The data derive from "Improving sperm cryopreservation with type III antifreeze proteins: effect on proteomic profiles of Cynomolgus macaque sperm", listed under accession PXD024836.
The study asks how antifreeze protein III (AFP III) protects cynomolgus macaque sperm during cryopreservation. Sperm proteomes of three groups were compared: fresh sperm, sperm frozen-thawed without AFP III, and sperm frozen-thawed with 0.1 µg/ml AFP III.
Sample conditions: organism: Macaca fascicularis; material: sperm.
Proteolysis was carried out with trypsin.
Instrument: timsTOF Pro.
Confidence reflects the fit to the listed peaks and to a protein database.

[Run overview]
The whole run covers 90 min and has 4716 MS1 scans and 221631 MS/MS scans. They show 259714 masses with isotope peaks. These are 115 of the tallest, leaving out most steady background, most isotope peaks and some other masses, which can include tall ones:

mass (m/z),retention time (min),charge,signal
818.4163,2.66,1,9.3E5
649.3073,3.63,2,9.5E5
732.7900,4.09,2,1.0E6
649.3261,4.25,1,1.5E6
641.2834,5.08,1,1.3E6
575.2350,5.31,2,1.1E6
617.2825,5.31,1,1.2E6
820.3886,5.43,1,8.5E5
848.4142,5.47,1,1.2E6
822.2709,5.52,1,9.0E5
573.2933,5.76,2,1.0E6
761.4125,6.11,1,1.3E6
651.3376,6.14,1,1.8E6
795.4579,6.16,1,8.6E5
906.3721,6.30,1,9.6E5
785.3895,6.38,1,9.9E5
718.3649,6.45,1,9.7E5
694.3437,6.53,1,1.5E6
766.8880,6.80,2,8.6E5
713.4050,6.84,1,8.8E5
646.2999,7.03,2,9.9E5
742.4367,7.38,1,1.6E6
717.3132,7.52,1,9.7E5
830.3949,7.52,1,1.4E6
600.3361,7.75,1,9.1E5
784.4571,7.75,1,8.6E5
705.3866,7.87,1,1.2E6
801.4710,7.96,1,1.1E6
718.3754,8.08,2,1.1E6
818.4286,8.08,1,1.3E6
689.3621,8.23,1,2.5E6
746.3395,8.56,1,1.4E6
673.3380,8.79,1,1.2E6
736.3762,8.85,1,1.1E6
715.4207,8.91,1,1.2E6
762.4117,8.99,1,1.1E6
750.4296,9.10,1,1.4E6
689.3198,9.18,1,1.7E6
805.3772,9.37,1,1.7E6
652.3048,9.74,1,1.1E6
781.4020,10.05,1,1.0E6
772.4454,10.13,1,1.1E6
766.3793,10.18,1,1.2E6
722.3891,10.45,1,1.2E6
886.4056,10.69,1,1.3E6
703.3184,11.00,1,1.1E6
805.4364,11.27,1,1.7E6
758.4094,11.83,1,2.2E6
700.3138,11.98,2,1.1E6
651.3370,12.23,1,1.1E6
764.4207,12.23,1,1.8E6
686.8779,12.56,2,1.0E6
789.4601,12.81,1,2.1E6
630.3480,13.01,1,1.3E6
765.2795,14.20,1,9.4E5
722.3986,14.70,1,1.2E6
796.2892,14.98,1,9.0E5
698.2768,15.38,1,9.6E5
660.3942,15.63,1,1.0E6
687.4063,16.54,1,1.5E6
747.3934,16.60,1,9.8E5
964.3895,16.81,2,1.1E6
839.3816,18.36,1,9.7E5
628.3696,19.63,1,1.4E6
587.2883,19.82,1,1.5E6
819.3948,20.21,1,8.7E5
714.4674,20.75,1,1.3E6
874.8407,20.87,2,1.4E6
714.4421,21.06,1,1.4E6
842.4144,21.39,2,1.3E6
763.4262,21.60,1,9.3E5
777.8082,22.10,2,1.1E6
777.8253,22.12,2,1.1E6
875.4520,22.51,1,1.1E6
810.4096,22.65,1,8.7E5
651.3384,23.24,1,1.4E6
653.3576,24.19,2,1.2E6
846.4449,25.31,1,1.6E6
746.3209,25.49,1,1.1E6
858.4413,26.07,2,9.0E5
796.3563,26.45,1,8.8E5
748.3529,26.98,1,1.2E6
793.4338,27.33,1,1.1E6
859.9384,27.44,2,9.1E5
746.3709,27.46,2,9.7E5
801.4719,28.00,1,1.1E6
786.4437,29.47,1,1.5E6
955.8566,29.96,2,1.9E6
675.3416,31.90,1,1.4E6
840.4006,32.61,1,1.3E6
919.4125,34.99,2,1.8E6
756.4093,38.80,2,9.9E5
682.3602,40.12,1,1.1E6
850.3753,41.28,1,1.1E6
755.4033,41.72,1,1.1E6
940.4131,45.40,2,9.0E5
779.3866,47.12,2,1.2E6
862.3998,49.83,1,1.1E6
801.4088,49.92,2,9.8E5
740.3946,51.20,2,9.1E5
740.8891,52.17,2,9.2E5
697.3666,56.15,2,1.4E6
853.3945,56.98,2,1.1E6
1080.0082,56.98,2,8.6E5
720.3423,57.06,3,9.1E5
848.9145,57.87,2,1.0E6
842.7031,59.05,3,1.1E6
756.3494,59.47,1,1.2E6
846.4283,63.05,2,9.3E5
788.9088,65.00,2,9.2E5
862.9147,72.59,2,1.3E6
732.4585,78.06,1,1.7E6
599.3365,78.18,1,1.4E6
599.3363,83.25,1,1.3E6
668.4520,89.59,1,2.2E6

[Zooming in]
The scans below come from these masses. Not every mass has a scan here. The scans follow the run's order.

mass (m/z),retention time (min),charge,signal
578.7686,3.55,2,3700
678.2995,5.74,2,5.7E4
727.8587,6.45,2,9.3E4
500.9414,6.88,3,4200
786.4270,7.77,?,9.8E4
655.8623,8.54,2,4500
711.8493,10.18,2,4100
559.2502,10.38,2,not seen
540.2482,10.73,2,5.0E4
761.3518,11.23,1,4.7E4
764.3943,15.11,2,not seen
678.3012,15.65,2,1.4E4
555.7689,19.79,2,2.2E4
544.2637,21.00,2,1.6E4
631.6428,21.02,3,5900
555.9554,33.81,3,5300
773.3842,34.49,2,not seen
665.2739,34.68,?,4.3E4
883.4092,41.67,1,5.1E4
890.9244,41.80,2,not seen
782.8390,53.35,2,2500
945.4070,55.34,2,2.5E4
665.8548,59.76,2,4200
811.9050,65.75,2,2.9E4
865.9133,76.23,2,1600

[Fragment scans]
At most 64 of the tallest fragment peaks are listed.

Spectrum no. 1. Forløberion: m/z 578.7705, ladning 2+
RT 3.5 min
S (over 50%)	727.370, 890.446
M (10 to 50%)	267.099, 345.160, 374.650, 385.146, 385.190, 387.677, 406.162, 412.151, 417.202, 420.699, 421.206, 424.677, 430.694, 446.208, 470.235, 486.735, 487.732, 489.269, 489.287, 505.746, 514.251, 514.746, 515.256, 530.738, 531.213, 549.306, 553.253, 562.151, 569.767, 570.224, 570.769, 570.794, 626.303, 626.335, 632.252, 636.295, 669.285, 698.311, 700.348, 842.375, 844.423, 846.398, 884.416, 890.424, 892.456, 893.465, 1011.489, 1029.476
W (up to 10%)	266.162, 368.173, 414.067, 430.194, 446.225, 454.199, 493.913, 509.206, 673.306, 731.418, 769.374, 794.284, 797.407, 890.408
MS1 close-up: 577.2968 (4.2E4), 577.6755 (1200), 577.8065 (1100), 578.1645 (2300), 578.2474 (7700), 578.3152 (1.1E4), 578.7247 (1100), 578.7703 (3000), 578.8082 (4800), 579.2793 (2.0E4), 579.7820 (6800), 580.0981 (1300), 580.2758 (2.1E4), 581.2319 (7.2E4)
Putative peptide: EHYTHNTVR
Match confidence: highly likely, 95%
What each peak is: 489.287 -> y4 | 505.746 -> y8-NH3^2 | 514.251 -> y8^2 | 531.213 -> b4 | 569.767 -> precursor-H2O^2 | 626.335 -> y5 | 890.446 -> y7

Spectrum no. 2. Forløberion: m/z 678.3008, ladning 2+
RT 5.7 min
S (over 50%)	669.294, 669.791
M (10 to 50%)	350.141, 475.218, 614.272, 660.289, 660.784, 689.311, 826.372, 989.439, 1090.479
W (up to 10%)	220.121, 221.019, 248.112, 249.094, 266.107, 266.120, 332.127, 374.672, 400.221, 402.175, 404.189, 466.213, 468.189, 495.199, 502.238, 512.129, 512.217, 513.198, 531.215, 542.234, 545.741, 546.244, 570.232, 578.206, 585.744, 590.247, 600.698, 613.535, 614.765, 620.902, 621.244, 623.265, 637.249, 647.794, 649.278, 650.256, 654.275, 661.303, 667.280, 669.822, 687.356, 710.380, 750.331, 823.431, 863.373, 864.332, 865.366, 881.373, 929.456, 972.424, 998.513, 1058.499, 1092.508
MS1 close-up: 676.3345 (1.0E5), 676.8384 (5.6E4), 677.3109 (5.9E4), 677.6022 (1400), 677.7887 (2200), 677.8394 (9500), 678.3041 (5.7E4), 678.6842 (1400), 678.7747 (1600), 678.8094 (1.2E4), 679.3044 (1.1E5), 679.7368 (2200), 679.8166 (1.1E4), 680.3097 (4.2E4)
Putative peptide: QHTYHVDANDR
Match confidence: almost certain, 99%
What each peak is: 248.112 -> b2-H2O | 249.094 -> b2-NH3 | 266.120 -> b2 | 350.141 -> b3-NH3 | 374.672 -> b6-H2O^2 | 402.175 -> int. HTY | 404.189 -> y3 | 468.189 -> b8-NH3^2 | 475.218 -> y4 | 512.217 -> b4-H2O | 513.198 -> b4-NH3 | 545.741 -> y9^2 | 546.244 -> y9^2+i | 590.247 -> y5 | 614.272 -> y10^2 | 649.278 -> b5-H2O | 650.256 -> b5-NH3 | 667.280 -> b5 | 669.294 -> precursor-H2O^2 | 669.791 -> precursor-NH3^2 | 689.311 -> y6 | 826.372 -> y7 | 863.373 -> b7-H2O | 881.373 -> b7 | 972.424 -> y8-NH3 | 989.439 -> y8 | 1090.479 -> y9

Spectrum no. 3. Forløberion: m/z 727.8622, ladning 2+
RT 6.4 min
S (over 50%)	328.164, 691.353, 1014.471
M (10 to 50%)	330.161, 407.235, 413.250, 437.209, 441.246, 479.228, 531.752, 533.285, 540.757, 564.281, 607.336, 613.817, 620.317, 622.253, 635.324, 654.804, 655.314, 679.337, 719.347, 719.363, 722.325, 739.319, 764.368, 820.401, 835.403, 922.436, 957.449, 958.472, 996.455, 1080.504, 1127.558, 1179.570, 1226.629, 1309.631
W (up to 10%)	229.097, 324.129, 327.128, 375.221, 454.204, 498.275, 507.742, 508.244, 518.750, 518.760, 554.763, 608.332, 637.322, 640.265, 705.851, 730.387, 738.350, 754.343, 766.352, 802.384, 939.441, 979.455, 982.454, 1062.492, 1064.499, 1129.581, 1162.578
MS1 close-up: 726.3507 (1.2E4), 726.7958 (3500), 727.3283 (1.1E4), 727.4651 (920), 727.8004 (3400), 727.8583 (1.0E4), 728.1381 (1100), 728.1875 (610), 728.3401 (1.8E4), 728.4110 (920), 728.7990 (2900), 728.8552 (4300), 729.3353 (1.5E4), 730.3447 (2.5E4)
Putative peptide: PMVLGHEASGTVEK
Match confidence: almost certain, 99%
What each peak is: 229.097 -> b2 | 324.129 -> int. GHE | 328.164 -> b3 | 330.161 -> int. TVE | 375.221 -> y3 | 407.235 -> int. VLGH | 413.250 -> a4 | 437.209 -> int. LGHE | 441.246 -> b4 | 479.228 -> y9^2 | 498.275 -> b5 | 507.742 -> y10^2 | 508.244 -> y10^2+i | 531.752 -> b11-H2O^2 | 533.285 -> y5 | 540.757 -> b11^2 | 564.281 -> y11^2 | 607.336 -> a6 | 613.817 -> y12^2 | 620.317 -> y6 | 635.324 -> b6 | 654.804 -> b13^2 | 679.337 -> y13^2 | 691.353 -> y7 | 719.347 -> precursor-NH3^2 | 764.368 -> b7 | 802.384 -> y8-H2O | 820.401 -> y8 | 835.403 -> b8 | 922.436 -> b9 | 939.441 -> y9-H2O | 957.449 -> y9 | 979.455 -> b10 | 996.455 -> y10-H2O | 1014.471 -> y10 | 1062.492 -> b11-H2O | 1080.504 -> b11 | 1127.558 -> y11 | 1179.570 -> b12 | 1226.629 -> y12

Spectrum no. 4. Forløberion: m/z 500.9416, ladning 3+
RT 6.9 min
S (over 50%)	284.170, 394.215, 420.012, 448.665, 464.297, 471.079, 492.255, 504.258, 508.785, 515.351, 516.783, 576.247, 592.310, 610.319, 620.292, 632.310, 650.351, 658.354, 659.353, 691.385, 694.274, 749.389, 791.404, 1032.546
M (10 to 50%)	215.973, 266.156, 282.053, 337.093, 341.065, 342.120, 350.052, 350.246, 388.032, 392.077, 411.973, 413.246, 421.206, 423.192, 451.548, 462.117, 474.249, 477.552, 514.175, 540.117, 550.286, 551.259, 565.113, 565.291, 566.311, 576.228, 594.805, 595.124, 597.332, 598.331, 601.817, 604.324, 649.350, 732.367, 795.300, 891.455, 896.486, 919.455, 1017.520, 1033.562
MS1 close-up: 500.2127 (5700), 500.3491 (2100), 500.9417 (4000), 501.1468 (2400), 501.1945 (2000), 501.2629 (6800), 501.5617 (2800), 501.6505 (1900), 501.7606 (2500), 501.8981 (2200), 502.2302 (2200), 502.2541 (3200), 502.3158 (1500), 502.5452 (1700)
Putative peptide: GKPSVHAQVAELHK
Match confidence: about even, 55%
What each peak is: 284.170 -> y2 | 394.215 -> b8-H2O^2 | 516.783 -> y9^2 | 566.311 -> y10^2 | 597.332 -> y5 | 649.350 -> y12-H2O^2 | 658.354 -> y12^2 | 659.353 -> b7-H2O | 1032.546 -> y9

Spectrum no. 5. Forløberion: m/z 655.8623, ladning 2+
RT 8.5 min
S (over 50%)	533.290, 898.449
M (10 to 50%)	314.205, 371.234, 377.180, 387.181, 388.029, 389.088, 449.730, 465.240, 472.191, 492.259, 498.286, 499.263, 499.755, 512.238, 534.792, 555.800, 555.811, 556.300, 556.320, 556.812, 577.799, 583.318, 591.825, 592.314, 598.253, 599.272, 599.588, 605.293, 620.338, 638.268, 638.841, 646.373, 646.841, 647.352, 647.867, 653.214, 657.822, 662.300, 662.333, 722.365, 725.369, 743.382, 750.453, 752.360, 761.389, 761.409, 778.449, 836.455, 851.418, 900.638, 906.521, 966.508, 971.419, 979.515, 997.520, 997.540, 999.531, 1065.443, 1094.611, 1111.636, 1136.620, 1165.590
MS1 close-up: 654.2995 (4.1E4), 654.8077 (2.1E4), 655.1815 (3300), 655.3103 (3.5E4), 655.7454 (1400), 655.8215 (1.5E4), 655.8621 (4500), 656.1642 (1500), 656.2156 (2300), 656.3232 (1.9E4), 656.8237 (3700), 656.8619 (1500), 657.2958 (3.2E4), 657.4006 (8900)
Putative peptide: SILVHDIKEEK
Match confidence: almost certain, 99%
What each peak is: 314.205 -> b3 | 387.181 -> y3-H2O | 449.730 -> y7^2 | 465.240 -> int. LVHD | 499.263 -> y8^2 | 533.290 -> y4 | 555.811 -> y9^2 | 646.373 -> y5 | 647.352 -> precursor-NH3^2 | 743.382 -> y6-H2O | 761.409 -> y6 | 778.449 -> b7 | 898.449 -> y7 | 906.521 -> b8 | 979.515 -> y8-H2O | 997.540 -> y8

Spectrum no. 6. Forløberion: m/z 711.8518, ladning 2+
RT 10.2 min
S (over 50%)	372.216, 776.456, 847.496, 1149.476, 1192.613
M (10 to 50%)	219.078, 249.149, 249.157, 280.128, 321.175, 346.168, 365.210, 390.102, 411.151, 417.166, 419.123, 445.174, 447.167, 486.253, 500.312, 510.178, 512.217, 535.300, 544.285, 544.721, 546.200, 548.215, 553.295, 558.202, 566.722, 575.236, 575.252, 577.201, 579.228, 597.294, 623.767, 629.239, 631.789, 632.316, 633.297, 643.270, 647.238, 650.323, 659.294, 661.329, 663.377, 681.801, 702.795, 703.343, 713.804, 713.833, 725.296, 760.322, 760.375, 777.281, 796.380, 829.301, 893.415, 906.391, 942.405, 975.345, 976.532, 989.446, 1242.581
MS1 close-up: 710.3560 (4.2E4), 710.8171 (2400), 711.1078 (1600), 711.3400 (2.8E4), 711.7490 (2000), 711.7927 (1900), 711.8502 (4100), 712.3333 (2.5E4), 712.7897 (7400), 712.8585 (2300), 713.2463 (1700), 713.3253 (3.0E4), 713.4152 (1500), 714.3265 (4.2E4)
Putative peptide: TESEEALYKPGAK
Match confidence: almost certain, 99%
What each peak is: 372.216 -> y4 | 447.167 -> b4 | 500.312 -> y5 | 544.285 -> y10-H2O^2 | 553.295 -> y10^2 | 558.202 -> b5-H2O | 629.239 -> b6-H2O | 647.238 -> b6 | 661.329 -> y12^2 | 663.377 -> y6 | 703.343 -> precursor-NH3^2 | 760.322 -> b7 | 776.456 -> y7 | 847.496 -> y8 | 976.532 -> y9 | 1192.613 -> y11

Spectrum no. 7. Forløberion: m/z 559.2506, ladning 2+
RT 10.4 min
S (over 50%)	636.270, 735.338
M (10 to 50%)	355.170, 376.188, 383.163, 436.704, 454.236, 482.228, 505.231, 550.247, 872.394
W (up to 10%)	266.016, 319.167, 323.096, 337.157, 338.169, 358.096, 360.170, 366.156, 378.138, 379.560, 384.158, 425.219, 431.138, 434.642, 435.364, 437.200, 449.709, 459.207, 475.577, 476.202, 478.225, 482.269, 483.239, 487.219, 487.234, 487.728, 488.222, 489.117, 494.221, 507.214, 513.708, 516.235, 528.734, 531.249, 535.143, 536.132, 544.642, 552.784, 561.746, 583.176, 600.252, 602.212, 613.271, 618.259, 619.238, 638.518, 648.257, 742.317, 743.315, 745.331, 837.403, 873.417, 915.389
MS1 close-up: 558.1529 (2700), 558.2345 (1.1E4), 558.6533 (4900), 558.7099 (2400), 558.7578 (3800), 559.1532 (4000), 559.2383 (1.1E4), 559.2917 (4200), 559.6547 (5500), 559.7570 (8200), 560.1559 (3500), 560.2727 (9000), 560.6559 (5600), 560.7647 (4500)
Putative peptide: SGTHVMEGSGR
Match confidence: almost certain, 99%
What each peak is: 319.167 -> y3 | 355.170 -> a4 | 376.188 -> y4 | 383.163 -> b4 | 436.704 -> y8^2 | 454.236 -> a5 | 478.225 -> y9-H2O^2 | 482.228 -> b5 | 487.219 -> y5-H2O | 487.234 -> y9^2 | 505.231 -> y5 | 507.214 -> y10-NH3^2 | 550.247 -> precursor-H2O^2 | 613.271 -> b6 | 618.259 -> y6-H2O | 619.238 -> y6-NH3 | 636.270 -> y6 | 735.338 -> y7 | 742.317 -> b7 | 872.394 -> y8

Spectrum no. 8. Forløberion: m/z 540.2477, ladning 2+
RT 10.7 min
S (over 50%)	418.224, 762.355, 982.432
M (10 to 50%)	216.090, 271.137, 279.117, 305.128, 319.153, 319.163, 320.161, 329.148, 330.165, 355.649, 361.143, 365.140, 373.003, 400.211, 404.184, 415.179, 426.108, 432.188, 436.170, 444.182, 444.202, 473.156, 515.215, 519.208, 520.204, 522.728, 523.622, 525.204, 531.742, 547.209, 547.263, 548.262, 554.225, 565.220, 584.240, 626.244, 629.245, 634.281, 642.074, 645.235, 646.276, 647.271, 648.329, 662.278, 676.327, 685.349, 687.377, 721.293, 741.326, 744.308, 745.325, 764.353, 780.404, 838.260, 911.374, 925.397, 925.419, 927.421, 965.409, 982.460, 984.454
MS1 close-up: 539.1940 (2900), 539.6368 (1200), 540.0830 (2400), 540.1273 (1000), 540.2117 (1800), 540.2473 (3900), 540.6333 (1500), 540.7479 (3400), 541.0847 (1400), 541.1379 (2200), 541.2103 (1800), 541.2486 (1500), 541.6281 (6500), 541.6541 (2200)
Putative peptide: PGYNTEVGDK
Match confidence: almost certain, 99%
What each peak is: 319.163 -> y3 | 330.165 -> int. TEV | 418.224 -> y4 | 432.188 -> b4 | 515.215 -> b5-H2O | 531.742 -> precursor-NH3^2 | 547.263 -> y5 | 634.281 -> a6 | 648.329 -> y6 | 662.278 -> b6 | 744.308 -> b7-NH3 | 745.325 -> y7-NH3 | 762.355 -> y7 | 925.419 -> y8 | 965.409 -> y9-NH3 | 982.460 -> y9

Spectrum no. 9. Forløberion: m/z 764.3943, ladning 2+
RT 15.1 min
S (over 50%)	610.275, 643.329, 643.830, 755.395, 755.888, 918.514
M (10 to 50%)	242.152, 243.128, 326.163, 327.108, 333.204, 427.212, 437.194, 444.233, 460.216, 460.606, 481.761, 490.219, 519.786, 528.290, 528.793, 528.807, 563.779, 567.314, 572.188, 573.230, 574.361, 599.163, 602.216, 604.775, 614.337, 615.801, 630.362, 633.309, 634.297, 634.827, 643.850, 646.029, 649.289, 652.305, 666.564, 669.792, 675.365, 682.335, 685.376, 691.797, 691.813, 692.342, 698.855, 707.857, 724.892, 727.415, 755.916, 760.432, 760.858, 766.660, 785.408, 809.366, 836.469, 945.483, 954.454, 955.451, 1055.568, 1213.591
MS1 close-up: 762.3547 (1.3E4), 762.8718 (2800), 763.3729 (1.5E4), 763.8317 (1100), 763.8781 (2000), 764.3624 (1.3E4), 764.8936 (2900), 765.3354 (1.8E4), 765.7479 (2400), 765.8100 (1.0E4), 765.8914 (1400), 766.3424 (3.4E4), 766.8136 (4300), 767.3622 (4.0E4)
Putative peptide: IETEHGTSVLQSVK
Match confidence: highly likely, 90%
What each peak is: 243.128 -> b2 | 326.163 -> b3-H2O | 333.204 -> y3 | 444.233 -> y4-NH3 | 519.786 -> y10-NH3^2 | 528.290 -> y10^2 | 574.361 -> y5 | 610.275 -> b5 | 633.309 -> b12-NH3^2 | 634.827 -> y12-NH3^2 | 643.329 -> y12^2 | 643.830 -> y12^2+i | 649.289 -> b6-H2O | 682.335 -> b13-H2O^2 | 698.855 -> y13-H2O^2 | 707.857 -> y13^2 | 755.395 -> precursor-H2O^2 | 755.888 -> precursor-NH3^2 | 918.514 -> y9 | 954.454 -> b9 | 1055.568 -> y10

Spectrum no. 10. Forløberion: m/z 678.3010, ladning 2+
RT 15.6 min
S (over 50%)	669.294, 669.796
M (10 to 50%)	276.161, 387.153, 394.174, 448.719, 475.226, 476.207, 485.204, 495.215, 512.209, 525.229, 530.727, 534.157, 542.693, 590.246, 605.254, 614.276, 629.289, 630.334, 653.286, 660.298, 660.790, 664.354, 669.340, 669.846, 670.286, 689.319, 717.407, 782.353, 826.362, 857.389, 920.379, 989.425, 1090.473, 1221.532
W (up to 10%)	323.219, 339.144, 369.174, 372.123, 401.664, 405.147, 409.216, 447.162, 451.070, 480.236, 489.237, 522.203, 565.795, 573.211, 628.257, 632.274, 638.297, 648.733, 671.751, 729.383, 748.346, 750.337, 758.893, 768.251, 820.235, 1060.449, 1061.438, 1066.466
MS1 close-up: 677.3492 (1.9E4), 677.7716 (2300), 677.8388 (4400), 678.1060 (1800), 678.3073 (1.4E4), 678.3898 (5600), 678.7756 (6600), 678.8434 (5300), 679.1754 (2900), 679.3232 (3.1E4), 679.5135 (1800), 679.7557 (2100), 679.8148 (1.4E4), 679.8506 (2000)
Same precursor as scan 2, but 10 min later. Recurring here: scan 2's y4, y5, y6, y7, y8, y9 and y10^2.
Putative peptide: QHTYHVDANDR
Match confidence: almost certain, 99%
What each peak is: 387.153 -> y3-NH3 | 475.226 -> y4 | 495.215 -> y8^2 | 525.229 -> b9-NH3^2 | 590.246 -> y5 | 614.276 -> y10^2 | 669.294 -> precursor-H2O^2 | 669.796 -> precursor-NH3^2 | 689.319 -> y6 | 748.346 -> b6-H2O | 826.362 -> y7 | 989.425 -> y8 | 1066.466 -> b9 | 1090.473 -> y9

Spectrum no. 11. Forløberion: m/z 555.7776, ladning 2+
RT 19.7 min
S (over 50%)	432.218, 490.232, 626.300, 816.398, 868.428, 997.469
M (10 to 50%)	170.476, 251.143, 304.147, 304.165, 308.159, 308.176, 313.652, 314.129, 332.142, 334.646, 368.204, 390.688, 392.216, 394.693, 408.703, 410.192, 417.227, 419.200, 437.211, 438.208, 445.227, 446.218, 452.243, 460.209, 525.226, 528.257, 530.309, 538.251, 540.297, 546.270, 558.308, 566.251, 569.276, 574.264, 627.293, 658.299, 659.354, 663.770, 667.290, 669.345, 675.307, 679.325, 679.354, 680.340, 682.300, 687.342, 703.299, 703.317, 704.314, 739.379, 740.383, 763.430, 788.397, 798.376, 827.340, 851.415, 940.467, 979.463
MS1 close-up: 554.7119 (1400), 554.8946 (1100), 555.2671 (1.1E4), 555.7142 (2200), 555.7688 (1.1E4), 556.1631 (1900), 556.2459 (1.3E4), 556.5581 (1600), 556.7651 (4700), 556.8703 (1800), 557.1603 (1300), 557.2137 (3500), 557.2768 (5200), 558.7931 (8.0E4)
Putative peptide: LEELGHHIY
Match confidence: almost certain, 99%
What each peak is: 313.652 -> y5^2 | 332.142 -> int. GHH | 408.703 -> b7^2 | 432.218 -> y3 | 437.211 -> int. ELGH | 445.227 -> int. LGHH | 490.232 -> y8-H2O^2 | 569.276 -> y4 | 626.300 -> y5 | 679.354 -> b6 | 739.379 -> y6 | 788.397 -> a7 | 798.376 -> b7-H2O | 816.398 -> b7 | 868.428 -> y7 | 979.463 -> y8-H2O | 997.469 -> y8

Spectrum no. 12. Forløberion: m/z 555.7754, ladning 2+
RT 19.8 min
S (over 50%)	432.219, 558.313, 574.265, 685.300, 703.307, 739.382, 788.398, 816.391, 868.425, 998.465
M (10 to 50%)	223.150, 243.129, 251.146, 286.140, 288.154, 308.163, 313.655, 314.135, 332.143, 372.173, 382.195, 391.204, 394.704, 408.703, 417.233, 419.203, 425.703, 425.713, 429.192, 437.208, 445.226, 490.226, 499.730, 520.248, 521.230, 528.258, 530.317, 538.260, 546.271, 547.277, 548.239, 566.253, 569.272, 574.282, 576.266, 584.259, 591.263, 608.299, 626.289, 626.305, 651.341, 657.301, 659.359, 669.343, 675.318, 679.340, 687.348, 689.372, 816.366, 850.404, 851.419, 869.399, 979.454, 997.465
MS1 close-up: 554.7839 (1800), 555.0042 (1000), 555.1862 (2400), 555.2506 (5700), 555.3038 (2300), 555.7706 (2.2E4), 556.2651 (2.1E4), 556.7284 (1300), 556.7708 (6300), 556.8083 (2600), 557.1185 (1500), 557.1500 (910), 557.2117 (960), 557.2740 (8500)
Same precursor as scan 11 and at about the same time. The peaks in common include that scan's b7^2, y3, y4, y5, y5^2, y6, y7 and y8.
Putative peptide: LEELGHHIY
Match confidence: almost certain, 99%
What each peak is: 243.129 -> b2 | 313.655 -> y5^2 | 332.143 -> int. GHH | 372.173 -> b3 | 408.703 -> b7^2 | 425.713 -> y7-H2O^2 | 429.192 -> int. EELG | 432.219 -> y3 | 437.208 -> int. ELGH | 445.226 -> int. LGHH | 490.226 -> y8-H2O^2 | 547.277 -> precursor-NH3^2 | 569.272 -> y4 | 626.305 -> y5 | 651.341 -> a6 | 679.340 -> b6 | 739.382 -> y6 | 788.398 -> a7 | 816.391 -> b7 | 850.404 -> y7-H2O | 868.425 -> y7 | 979.454 -> y8-H2O | 997.465 -> y8 | 998.465 -> y8+i

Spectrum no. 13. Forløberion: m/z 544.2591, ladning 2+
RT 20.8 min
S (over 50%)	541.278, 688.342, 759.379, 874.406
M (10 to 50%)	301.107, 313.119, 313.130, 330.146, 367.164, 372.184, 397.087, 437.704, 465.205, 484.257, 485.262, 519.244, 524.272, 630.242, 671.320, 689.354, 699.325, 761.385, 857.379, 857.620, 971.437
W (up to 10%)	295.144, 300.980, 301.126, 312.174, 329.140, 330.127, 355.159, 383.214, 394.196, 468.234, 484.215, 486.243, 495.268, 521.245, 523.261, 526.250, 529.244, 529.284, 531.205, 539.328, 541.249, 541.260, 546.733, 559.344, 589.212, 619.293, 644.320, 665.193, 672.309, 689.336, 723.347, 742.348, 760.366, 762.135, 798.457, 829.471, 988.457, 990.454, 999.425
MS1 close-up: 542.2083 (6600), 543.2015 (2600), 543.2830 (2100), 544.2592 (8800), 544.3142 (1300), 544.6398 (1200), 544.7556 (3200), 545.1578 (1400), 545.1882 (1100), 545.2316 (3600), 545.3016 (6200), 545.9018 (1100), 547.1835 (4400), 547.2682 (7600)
Putative peptide: VNDAFGTAHR
Match confidence: almost certain, 99%
What each peak is: 295.144 -> y2-NH3 | 312.174 -> y2 | 329.140 -> b3 | 383.214 -> y3 | 437.704 -> y8^2 | 484.257 -> y4 | 523.261 -> y5-H2O | 541.278 -> y5 | 671.320 -> y6-NH3 | 688.342 -> y6 | 742.348 -> y7-NH3 | 759.379 -> y7 | 857.379 -> y8-NH3 | 874.406 -> y8 | 971.437 -> y9-NH3 | 988.457 -> y9

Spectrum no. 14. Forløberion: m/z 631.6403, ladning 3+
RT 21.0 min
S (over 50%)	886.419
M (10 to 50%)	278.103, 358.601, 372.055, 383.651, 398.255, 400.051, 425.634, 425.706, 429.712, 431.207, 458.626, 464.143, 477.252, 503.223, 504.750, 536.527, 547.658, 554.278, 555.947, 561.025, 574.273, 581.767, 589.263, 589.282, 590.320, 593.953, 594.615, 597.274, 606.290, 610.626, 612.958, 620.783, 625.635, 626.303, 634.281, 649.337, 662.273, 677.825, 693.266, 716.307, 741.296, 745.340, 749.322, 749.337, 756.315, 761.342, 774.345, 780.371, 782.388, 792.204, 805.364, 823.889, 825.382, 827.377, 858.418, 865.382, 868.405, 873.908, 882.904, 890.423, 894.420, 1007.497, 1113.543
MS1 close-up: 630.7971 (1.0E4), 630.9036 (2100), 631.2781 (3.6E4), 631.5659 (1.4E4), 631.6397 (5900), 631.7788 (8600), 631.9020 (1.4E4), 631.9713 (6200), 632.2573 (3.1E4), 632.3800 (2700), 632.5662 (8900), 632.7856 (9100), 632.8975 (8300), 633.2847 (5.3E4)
Putative peptide: IDTDRDGIINMHDLHK
Match confidence: almost certain, 99%
What each peak is: 625.635 -> precursor-H2O^3 | 649.337 -> y5 | 716.307 -> b6 | 756.315 -> b7-NH3 | 780.371 -> y6 | 782.388 -> y13^2 | 805.364 -> b14^2 | 823.889 -> y14-H2O^2 | 865.382 -> b15-NH3^2 | 868.405 -> b8-H2O | 873.908 -> b15^2 | 886.419 -> b8 | 890.423 -> y15^2 | 894.420 -> y7 | 1007.497 -> y8 | 1113.543 -> b10

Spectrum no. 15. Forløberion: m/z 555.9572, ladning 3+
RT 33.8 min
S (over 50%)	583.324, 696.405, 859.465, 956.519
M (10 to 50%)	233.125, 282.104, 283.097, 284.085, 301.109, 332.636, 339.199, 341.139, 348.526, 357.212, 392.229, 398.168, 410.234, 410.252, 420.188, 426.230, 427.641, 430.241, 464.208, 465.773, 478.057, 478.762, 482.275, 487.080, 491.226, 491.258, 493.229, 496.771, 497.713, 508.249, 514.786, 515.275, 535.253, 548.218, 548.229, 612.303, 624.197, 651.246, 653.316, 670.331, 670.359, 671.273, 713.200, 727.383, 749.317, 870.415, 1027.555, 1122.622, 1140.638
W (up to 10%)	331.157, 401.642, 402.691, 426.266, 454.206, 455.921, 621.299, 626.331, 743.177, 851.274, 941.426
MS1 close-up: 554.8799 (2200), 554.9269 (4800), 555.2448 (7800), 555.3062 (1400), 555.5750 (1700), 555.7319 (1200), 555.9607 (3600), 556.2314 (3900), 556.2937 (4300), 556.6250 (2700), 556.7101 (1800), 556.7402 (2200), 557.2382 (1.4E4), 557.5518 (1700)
Putative peptide: ANDPQIAPYLTHGIR
Match confidence: almost certain, 99%
What each peak is: 233.125 -> y4-NH3^2 | 283.097 -> b3-H2O | 284.085 -> b3-NH3 | 301.109 -> b3 | 339.199 -> int. PQI | 341.139 -> int. DPQ | 410.234 -> int. PQIA | 430.241 -> y7^2 | 455.921 -> y12^3 | 478.762 -> y8^2 | 482.275 -> y4 | 583.324 -> y5 | 612.303 -> int. PYLTH | 626.331 -> y11-NH3^2 | 696.405 -> y6 | 859.465 -> y7 | 956.519 -> y8 | 1027.555 -> y9 | 1122.622 -> y10-H2O | 1140.638 -> y10

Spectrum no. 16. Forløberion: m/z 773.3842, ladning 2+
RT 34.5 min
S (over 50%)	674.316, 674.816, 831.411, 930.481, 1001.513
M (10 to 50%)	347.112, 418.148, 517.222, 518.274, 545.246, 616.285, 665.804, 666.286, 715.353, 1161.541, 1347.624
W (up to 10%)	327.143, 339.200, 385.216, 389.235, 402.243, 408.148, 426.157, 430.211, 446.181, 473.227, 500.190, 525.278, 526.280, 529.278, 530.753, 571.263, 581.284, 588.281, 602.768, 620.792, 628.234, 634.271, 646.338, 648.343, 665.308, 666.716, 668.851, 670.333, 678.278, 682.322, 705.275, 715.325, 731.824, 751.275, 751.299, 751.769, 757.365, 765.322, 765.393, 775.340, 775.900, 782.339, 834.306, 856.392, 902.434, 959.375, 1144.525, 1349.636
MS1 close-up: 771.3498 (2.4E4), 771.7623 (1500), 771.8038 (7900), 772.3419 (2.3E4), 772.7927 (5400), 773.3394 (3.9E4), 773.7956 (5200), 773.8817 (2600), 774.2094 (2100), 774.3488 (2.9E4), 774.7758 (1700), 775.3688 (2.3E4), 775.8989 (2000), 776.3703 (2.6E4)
Putative peptide: VVWC(cam)AVGQQELEK
Match confidence: almost certain, 99%
What each peak is: 347.112 -> int. WC(cam) | 385.216 -> b3 | 389.235 -> y3 | 418.148 -> int. WC(cam)A | 446.181 -> int. VWC(cam) | 518.274 -> y4 | 545.246 -> b4 | 581.284 -> y10^2 | 616.285 -> b5 | 646.338 -> y5 | 665.308 -> y11-H2O^2 | 665.804 -> y11-NH3^2 | 674.316 -> y11^2 | 674.816 -> y11^2+i | 715.325 -> y12-NH3^2 | 715.353 -> b6 | 757.365 -> y6-NH3 | 831.411 -> y7 | 930.481 -> y8 | 1001.513 -> y9 | 1144.525 -> y10-NH3 | 1161.541 -> y10 | 1347.624 -> y11

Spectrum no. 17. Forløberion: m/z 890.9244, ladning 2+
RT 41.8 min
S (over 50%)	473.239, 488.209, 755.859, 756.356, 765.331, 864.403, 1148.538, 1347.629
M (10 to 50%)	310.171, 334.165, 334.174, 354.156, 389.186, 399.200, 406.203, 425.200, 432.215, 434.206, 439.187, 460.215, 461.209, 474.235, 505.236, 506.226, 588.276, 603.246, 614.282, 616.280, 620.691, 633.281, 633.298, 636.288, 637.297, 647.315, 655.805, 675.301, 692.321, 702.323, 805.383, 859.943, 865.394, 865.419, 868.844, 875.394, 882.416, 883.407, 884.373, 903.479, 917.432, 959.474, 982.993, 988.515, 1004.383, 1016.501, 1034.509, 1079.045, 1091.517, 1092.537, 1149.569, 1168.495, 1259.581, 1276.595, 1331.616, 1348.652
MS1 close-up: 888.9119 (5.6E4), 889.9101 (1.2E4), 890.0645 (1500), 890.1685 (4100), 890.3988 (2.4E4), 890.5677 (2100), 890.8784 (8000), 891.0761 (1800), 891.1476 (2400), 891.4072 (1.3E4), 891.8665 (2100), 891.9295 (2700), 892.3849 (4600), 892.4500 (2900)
Putative peptide: GNVYAQGNLVEYYYK
Match confidence: almost certain, 99%
What each peak is: 310.171 -> y2 | 334.174 -> int. VYA | 406.203 -> a4 | 434.206 -> b4 | 473.239 -> y3 | 488.209 -> b5-NH3 | 505.236 -> b5 | 616.280 -> b6-NH3 | 633.298 -> b6 | 636.288 -> y4 | 755.859 -> y12^2 | 756.356 -> y12^2+i | 765.331 -> y5 | 805.383 -> y13^2 | 864.403 -> y6 | 882.416 -> precursor-NH3^2 | 917.432 -> b9 | 959.474 -> y7-H2O | 988.515 -> a10 | 1016.501 -> b10 | 1091.517 -> y8 | 1148.538 -> y9 | 1259.581 -> y10-NH3 | 1276.595 -> y10 | 1347.629 -> y11

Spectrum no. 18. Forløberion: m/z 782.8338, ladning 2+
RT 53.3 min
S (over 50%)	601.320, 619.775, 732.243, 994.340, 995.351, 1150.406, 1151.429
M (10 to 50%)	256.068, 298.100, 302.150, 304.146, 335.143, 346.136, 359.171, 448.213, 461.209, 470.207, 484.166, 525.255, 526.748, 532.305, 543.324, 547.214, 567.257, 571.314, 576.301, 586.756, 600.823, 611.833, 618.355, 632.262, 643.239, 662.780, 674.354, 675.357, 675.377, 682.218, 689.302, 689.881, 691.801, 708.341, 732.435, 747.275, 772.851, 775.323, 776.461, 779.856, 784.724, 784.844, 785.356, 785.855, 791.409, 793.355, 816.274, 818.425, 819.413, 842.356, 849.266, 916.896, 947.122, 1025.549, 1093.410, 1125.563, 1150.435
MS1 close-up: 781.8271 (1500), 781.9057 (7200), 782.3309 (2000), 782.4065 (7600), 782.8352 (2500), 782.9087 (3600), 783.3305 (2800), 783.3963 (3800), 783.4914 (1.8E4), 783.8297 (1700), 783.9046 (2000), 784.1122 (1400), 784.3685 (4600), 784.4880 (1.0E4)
Putative peptide: GMLLGVFDGHAGC(cam)AC(cam)
Match confidence: more likely than not, 70%
What each peak is: 302.150 -> b3 | 547.214 -> y10^2 | 571.314 -> b6 | 632.262 -> y12^2 | 732.243 -> y7 | 994.340 -> y9 | 995.351 -> y9+i | 1093.410 -> y10 | 1150.435 -> y11

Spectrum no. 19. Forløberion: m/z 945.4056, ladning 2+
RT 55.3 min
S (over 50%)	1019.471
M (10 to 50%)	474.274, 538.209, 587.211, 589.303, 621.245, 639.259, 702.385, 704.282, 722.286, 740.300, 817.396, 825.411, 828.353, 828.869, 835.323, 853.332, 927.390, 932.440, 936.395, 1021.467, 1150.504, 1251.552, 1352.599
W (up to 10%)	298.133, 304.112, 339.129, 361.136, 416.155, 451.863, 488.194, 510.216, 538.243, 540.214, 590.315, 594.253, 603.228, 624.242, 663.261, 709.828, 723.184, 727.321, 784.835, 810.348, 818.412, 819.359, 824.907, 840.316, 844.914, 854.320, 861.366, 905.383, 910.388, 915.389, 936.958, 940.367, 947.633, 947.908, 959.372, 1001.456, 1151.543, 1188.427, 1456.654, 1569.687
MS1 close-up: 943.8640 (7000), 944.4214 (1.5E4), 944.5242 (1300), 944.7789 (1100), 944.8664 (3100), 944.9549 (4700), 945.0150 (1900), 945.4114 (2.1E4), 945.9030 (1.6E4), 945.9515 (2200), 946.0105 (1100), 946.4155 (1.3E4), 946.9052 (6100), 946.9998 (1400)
Putative peptide: AYSDTTTMSDDIDWLR
Match confidence: almost certain, 99%
What each peak is: 304.112 -> int. SDT | 474.274 -> y3 | 510.216 -> a5 | 538.209 -> b5 | 589.303 -> y4 | 621.245 -> b6-H2O | 639.259 -> b6 | 702.385 -> y5 | 722.286 -> b7-H2O | 727.321 -> y12^2 | 740.300 -> b7 | 784.835 -> y13^2 | 817.396 -> y6 | 819.359 -> y14-H2O^2 | 828.353 -> y14^2 | 853.332 -> b8-H2O | 932.440 -> y7 | 936.395 -> precursor-H2O^2 | 940.367 -> b9-H2O | 1001.456 -> y8-H2O | 1019.471 -> y8 | 1150.504 -> y9 | 1188.427 -> b11 | 1251.552 -> y10 | 1352.599 -> y11

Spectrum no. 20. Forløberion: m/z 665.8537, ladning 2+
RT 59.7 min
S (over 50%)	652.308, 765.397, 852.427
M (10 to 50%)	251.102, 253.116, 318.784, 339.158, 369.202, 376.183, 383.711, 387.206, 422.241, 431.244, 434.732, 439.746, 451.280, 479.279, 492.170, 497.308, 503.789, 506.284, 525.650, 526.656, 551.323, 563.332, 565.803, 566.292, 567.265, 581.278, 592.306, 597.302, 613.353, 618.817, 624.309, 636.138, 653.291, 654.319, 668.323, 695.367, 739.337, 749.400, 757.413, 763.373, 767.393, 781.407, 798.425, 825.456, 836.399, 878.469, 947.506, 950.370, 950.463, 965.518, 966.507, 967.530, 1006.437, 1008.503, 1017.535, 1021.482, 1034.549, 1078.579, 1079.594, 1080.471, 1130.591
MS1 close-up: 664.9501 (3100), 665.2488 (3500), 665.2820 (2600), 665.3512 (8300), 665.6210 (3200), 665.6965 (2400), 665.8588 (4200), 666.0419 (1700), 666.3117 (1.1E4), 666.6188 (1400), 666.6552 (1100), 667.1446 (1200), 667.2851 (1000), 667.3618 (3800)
Putative peptide: LSPAFHQALLSF
Match confidence: more likely than not, 65%
What each peak is: 253.116 -> y2 | 479.279 -> y4 | 565.803 -> y10^2 | 581.278 -> int. PAFHQ | 763.373 -> b7-H2O | 781.407 -> b7 | 798.425 -> y7-NH3 | 852.427 -> b8 | 947.506 -> b9-H2O | 965.518 -> b9 | 1078.579 -> b10 | 1130.591 -> y10

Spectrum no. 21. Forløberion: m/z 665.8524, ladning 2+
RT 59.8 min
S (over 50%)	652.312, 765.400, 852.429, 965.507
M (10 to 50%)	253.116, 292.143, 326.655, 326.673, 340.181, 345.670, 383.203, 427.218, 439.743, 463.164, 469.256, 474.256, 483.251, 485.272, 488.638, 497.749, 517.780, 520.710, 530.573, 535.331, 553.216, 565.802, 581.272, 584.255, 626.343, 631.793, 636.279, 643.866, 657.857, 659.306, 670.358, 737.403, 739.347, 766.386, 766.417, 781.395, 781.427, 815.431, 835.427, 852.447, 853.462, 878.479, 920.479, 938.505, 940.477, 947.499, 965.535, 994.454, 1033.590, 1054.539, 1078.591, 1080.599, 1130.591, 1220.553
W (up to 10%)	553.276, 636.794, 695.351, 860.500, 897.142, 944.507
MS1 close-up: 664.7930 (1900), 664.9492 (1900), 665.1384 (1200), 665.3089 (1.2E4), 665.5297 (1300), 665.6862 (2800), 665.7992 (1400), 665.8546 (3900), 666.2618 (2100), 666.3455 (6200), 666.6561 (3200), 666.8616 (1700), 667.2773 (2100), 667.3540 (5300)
Putative peptide: LSPAFHQALLSF
Match confidence: almost certain, 99%
What each peak is: 253.116 -> y2 | 474.256 -> b9-H2O^2 | 483.251 -> b9^2 | 565.802 -> y10^2 | 652.312 -> int. PAFHQA | 781.395 -> b7 | 815.431 -> y7 | 852.429 -> b8 | 944.507 -> y8-H2O | 947.499 -> b9-H2O | 965.507 -> b9 | 1078.591 -> b10 | 1130.591 -> y10

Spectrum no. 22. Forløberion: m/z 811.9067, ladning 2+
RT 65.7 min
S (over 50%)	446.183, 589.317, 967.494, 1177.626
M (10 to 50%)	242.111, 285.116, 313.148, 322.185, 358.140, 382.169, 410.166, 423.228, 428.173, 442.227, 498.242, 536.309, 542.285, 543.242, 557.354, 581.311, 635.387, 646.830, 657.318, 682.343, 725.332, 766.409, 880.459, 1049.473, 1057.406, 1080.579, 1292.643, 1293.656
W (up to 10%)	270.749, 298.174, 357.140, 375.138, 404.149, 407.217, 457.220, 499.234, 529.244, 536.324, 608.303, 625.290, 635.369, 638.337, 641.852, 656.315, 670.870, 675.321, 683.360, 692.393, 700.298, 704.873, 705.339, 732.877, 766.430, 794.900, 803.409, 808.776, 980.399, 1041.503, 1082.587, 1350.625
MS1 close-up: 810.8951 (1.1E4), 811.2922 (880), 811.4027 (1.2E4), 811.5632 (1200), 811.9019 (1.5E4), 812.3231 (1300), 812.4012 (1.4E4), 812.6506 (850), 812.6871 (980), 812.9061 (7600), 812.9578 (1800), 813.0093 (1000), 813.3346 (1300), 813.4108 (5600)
Putative peptide: ASTADPLSNMVLTFR
Match confidence: almost certain, 99%
What each peak is: 242.111 -> b3-H2O | 298.174 -> int. PLS | 313.148 -> b4-H2O | 322.185 -> y2 | 423.228 -> y3 | 428.173 -> b5-H2O | 446.183 -> b5 | 536.324 -> y4 | 543.242 -> b6 | 589.317 -> y10^2 | 635.387 -> y5 | 646.830 -> y11^2 | 656.315 -> b7 | 682.343 -> y12^2 | 725.332 -> b8-H2O | 732.877 -> y13^2 | 766.430 -> y6 | 803.409 -> precursor-NH3^2 | 880.459 -> y7 | 967.494 -> y8 | 1080.579 -> y9 | 1177.626 -> y10 | 1292.643 -> y11 | 1293.656 -> y11+i

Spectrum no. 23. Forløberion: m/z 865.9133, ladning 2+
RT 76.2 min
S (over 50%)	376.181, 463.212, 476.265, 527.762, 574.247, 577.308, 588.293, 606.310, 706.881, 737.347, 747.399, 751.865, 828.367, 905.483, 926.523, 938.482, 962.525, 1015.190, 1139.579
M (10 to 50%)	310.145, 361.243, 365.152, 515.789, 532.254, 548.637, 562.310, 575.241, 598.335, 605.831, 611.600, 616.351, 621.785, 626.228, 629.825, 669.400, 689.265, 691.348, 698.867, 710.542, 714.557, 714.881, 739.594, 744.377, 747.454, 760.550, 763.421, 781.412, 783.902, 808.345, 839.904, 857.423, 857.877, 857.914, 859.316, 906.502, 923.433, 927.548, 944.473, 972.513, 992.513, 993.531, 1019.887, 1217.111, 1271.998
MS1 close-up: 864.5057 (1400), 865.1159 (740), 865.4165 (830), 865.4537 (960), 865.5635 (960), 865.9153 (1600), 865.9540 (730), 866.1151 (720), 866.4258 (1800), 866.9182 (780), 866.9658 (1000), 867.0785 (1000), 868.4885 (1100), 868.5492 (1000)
Putative peptide: DIFSEFSSAGLTDITK
Match confidence: almost certain, 99%
What each peak is: 361.243 -> y3 | 376.181 -> b3 | 463.212 -> b4 | 476.265 -> y4 | 574.247 -> b5-H2O | 577.308 -> y5 | 751.865 -> y14^2 | 808.345 -> b7-H2O | 905.483 -> y9 | 992.513 -> y10 | 1139.579 -> y11

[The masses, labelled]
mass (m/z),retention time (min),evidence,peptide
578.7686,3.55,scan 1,EHYTHNTVR
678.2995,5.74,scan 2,QHTYHVDANDR
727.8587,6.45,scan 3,PMVLGHEASGTVEK
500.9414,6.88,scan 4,GKPSVHAQVAELHK (uncertain)
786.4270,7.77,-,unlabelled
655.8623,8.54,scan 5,SILVHDIKEEK
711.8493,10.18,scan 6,TESEEALYKPGAK
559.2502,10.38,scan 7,SGTHVMEGSGR
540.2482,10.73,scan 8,PGYNTEVGDK
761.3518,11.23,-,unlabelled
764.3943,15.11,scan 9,IETEHGTSVLQSVK
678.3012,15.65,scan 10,QHTYHVDANDR
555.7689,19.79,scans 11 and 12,LEELGHHIY
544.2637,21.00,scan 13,VNDAFGTAHR
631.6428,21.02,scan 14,IDTDRDGIINMHDLHK
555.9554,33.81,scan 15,ANDPQIAPYLTHGIR
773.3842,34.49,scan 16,VVWC(cam)AVGQQELEK
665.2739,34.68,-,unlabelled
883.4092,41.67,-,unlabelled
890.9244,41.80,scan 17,GNVYAQGNLVEYYYK
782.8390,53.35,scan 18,GMLLGVFDGHAGC(cam)AC(cam) (uncertain)
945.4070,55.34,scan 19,AYSDTTTMSDDIDWLR
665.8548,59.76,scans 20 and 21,LSPAFHQALLSF
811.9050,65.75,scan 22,ASTADPLSNMVLTFR
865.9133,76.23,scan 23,DIFSEFSSAGLTDITK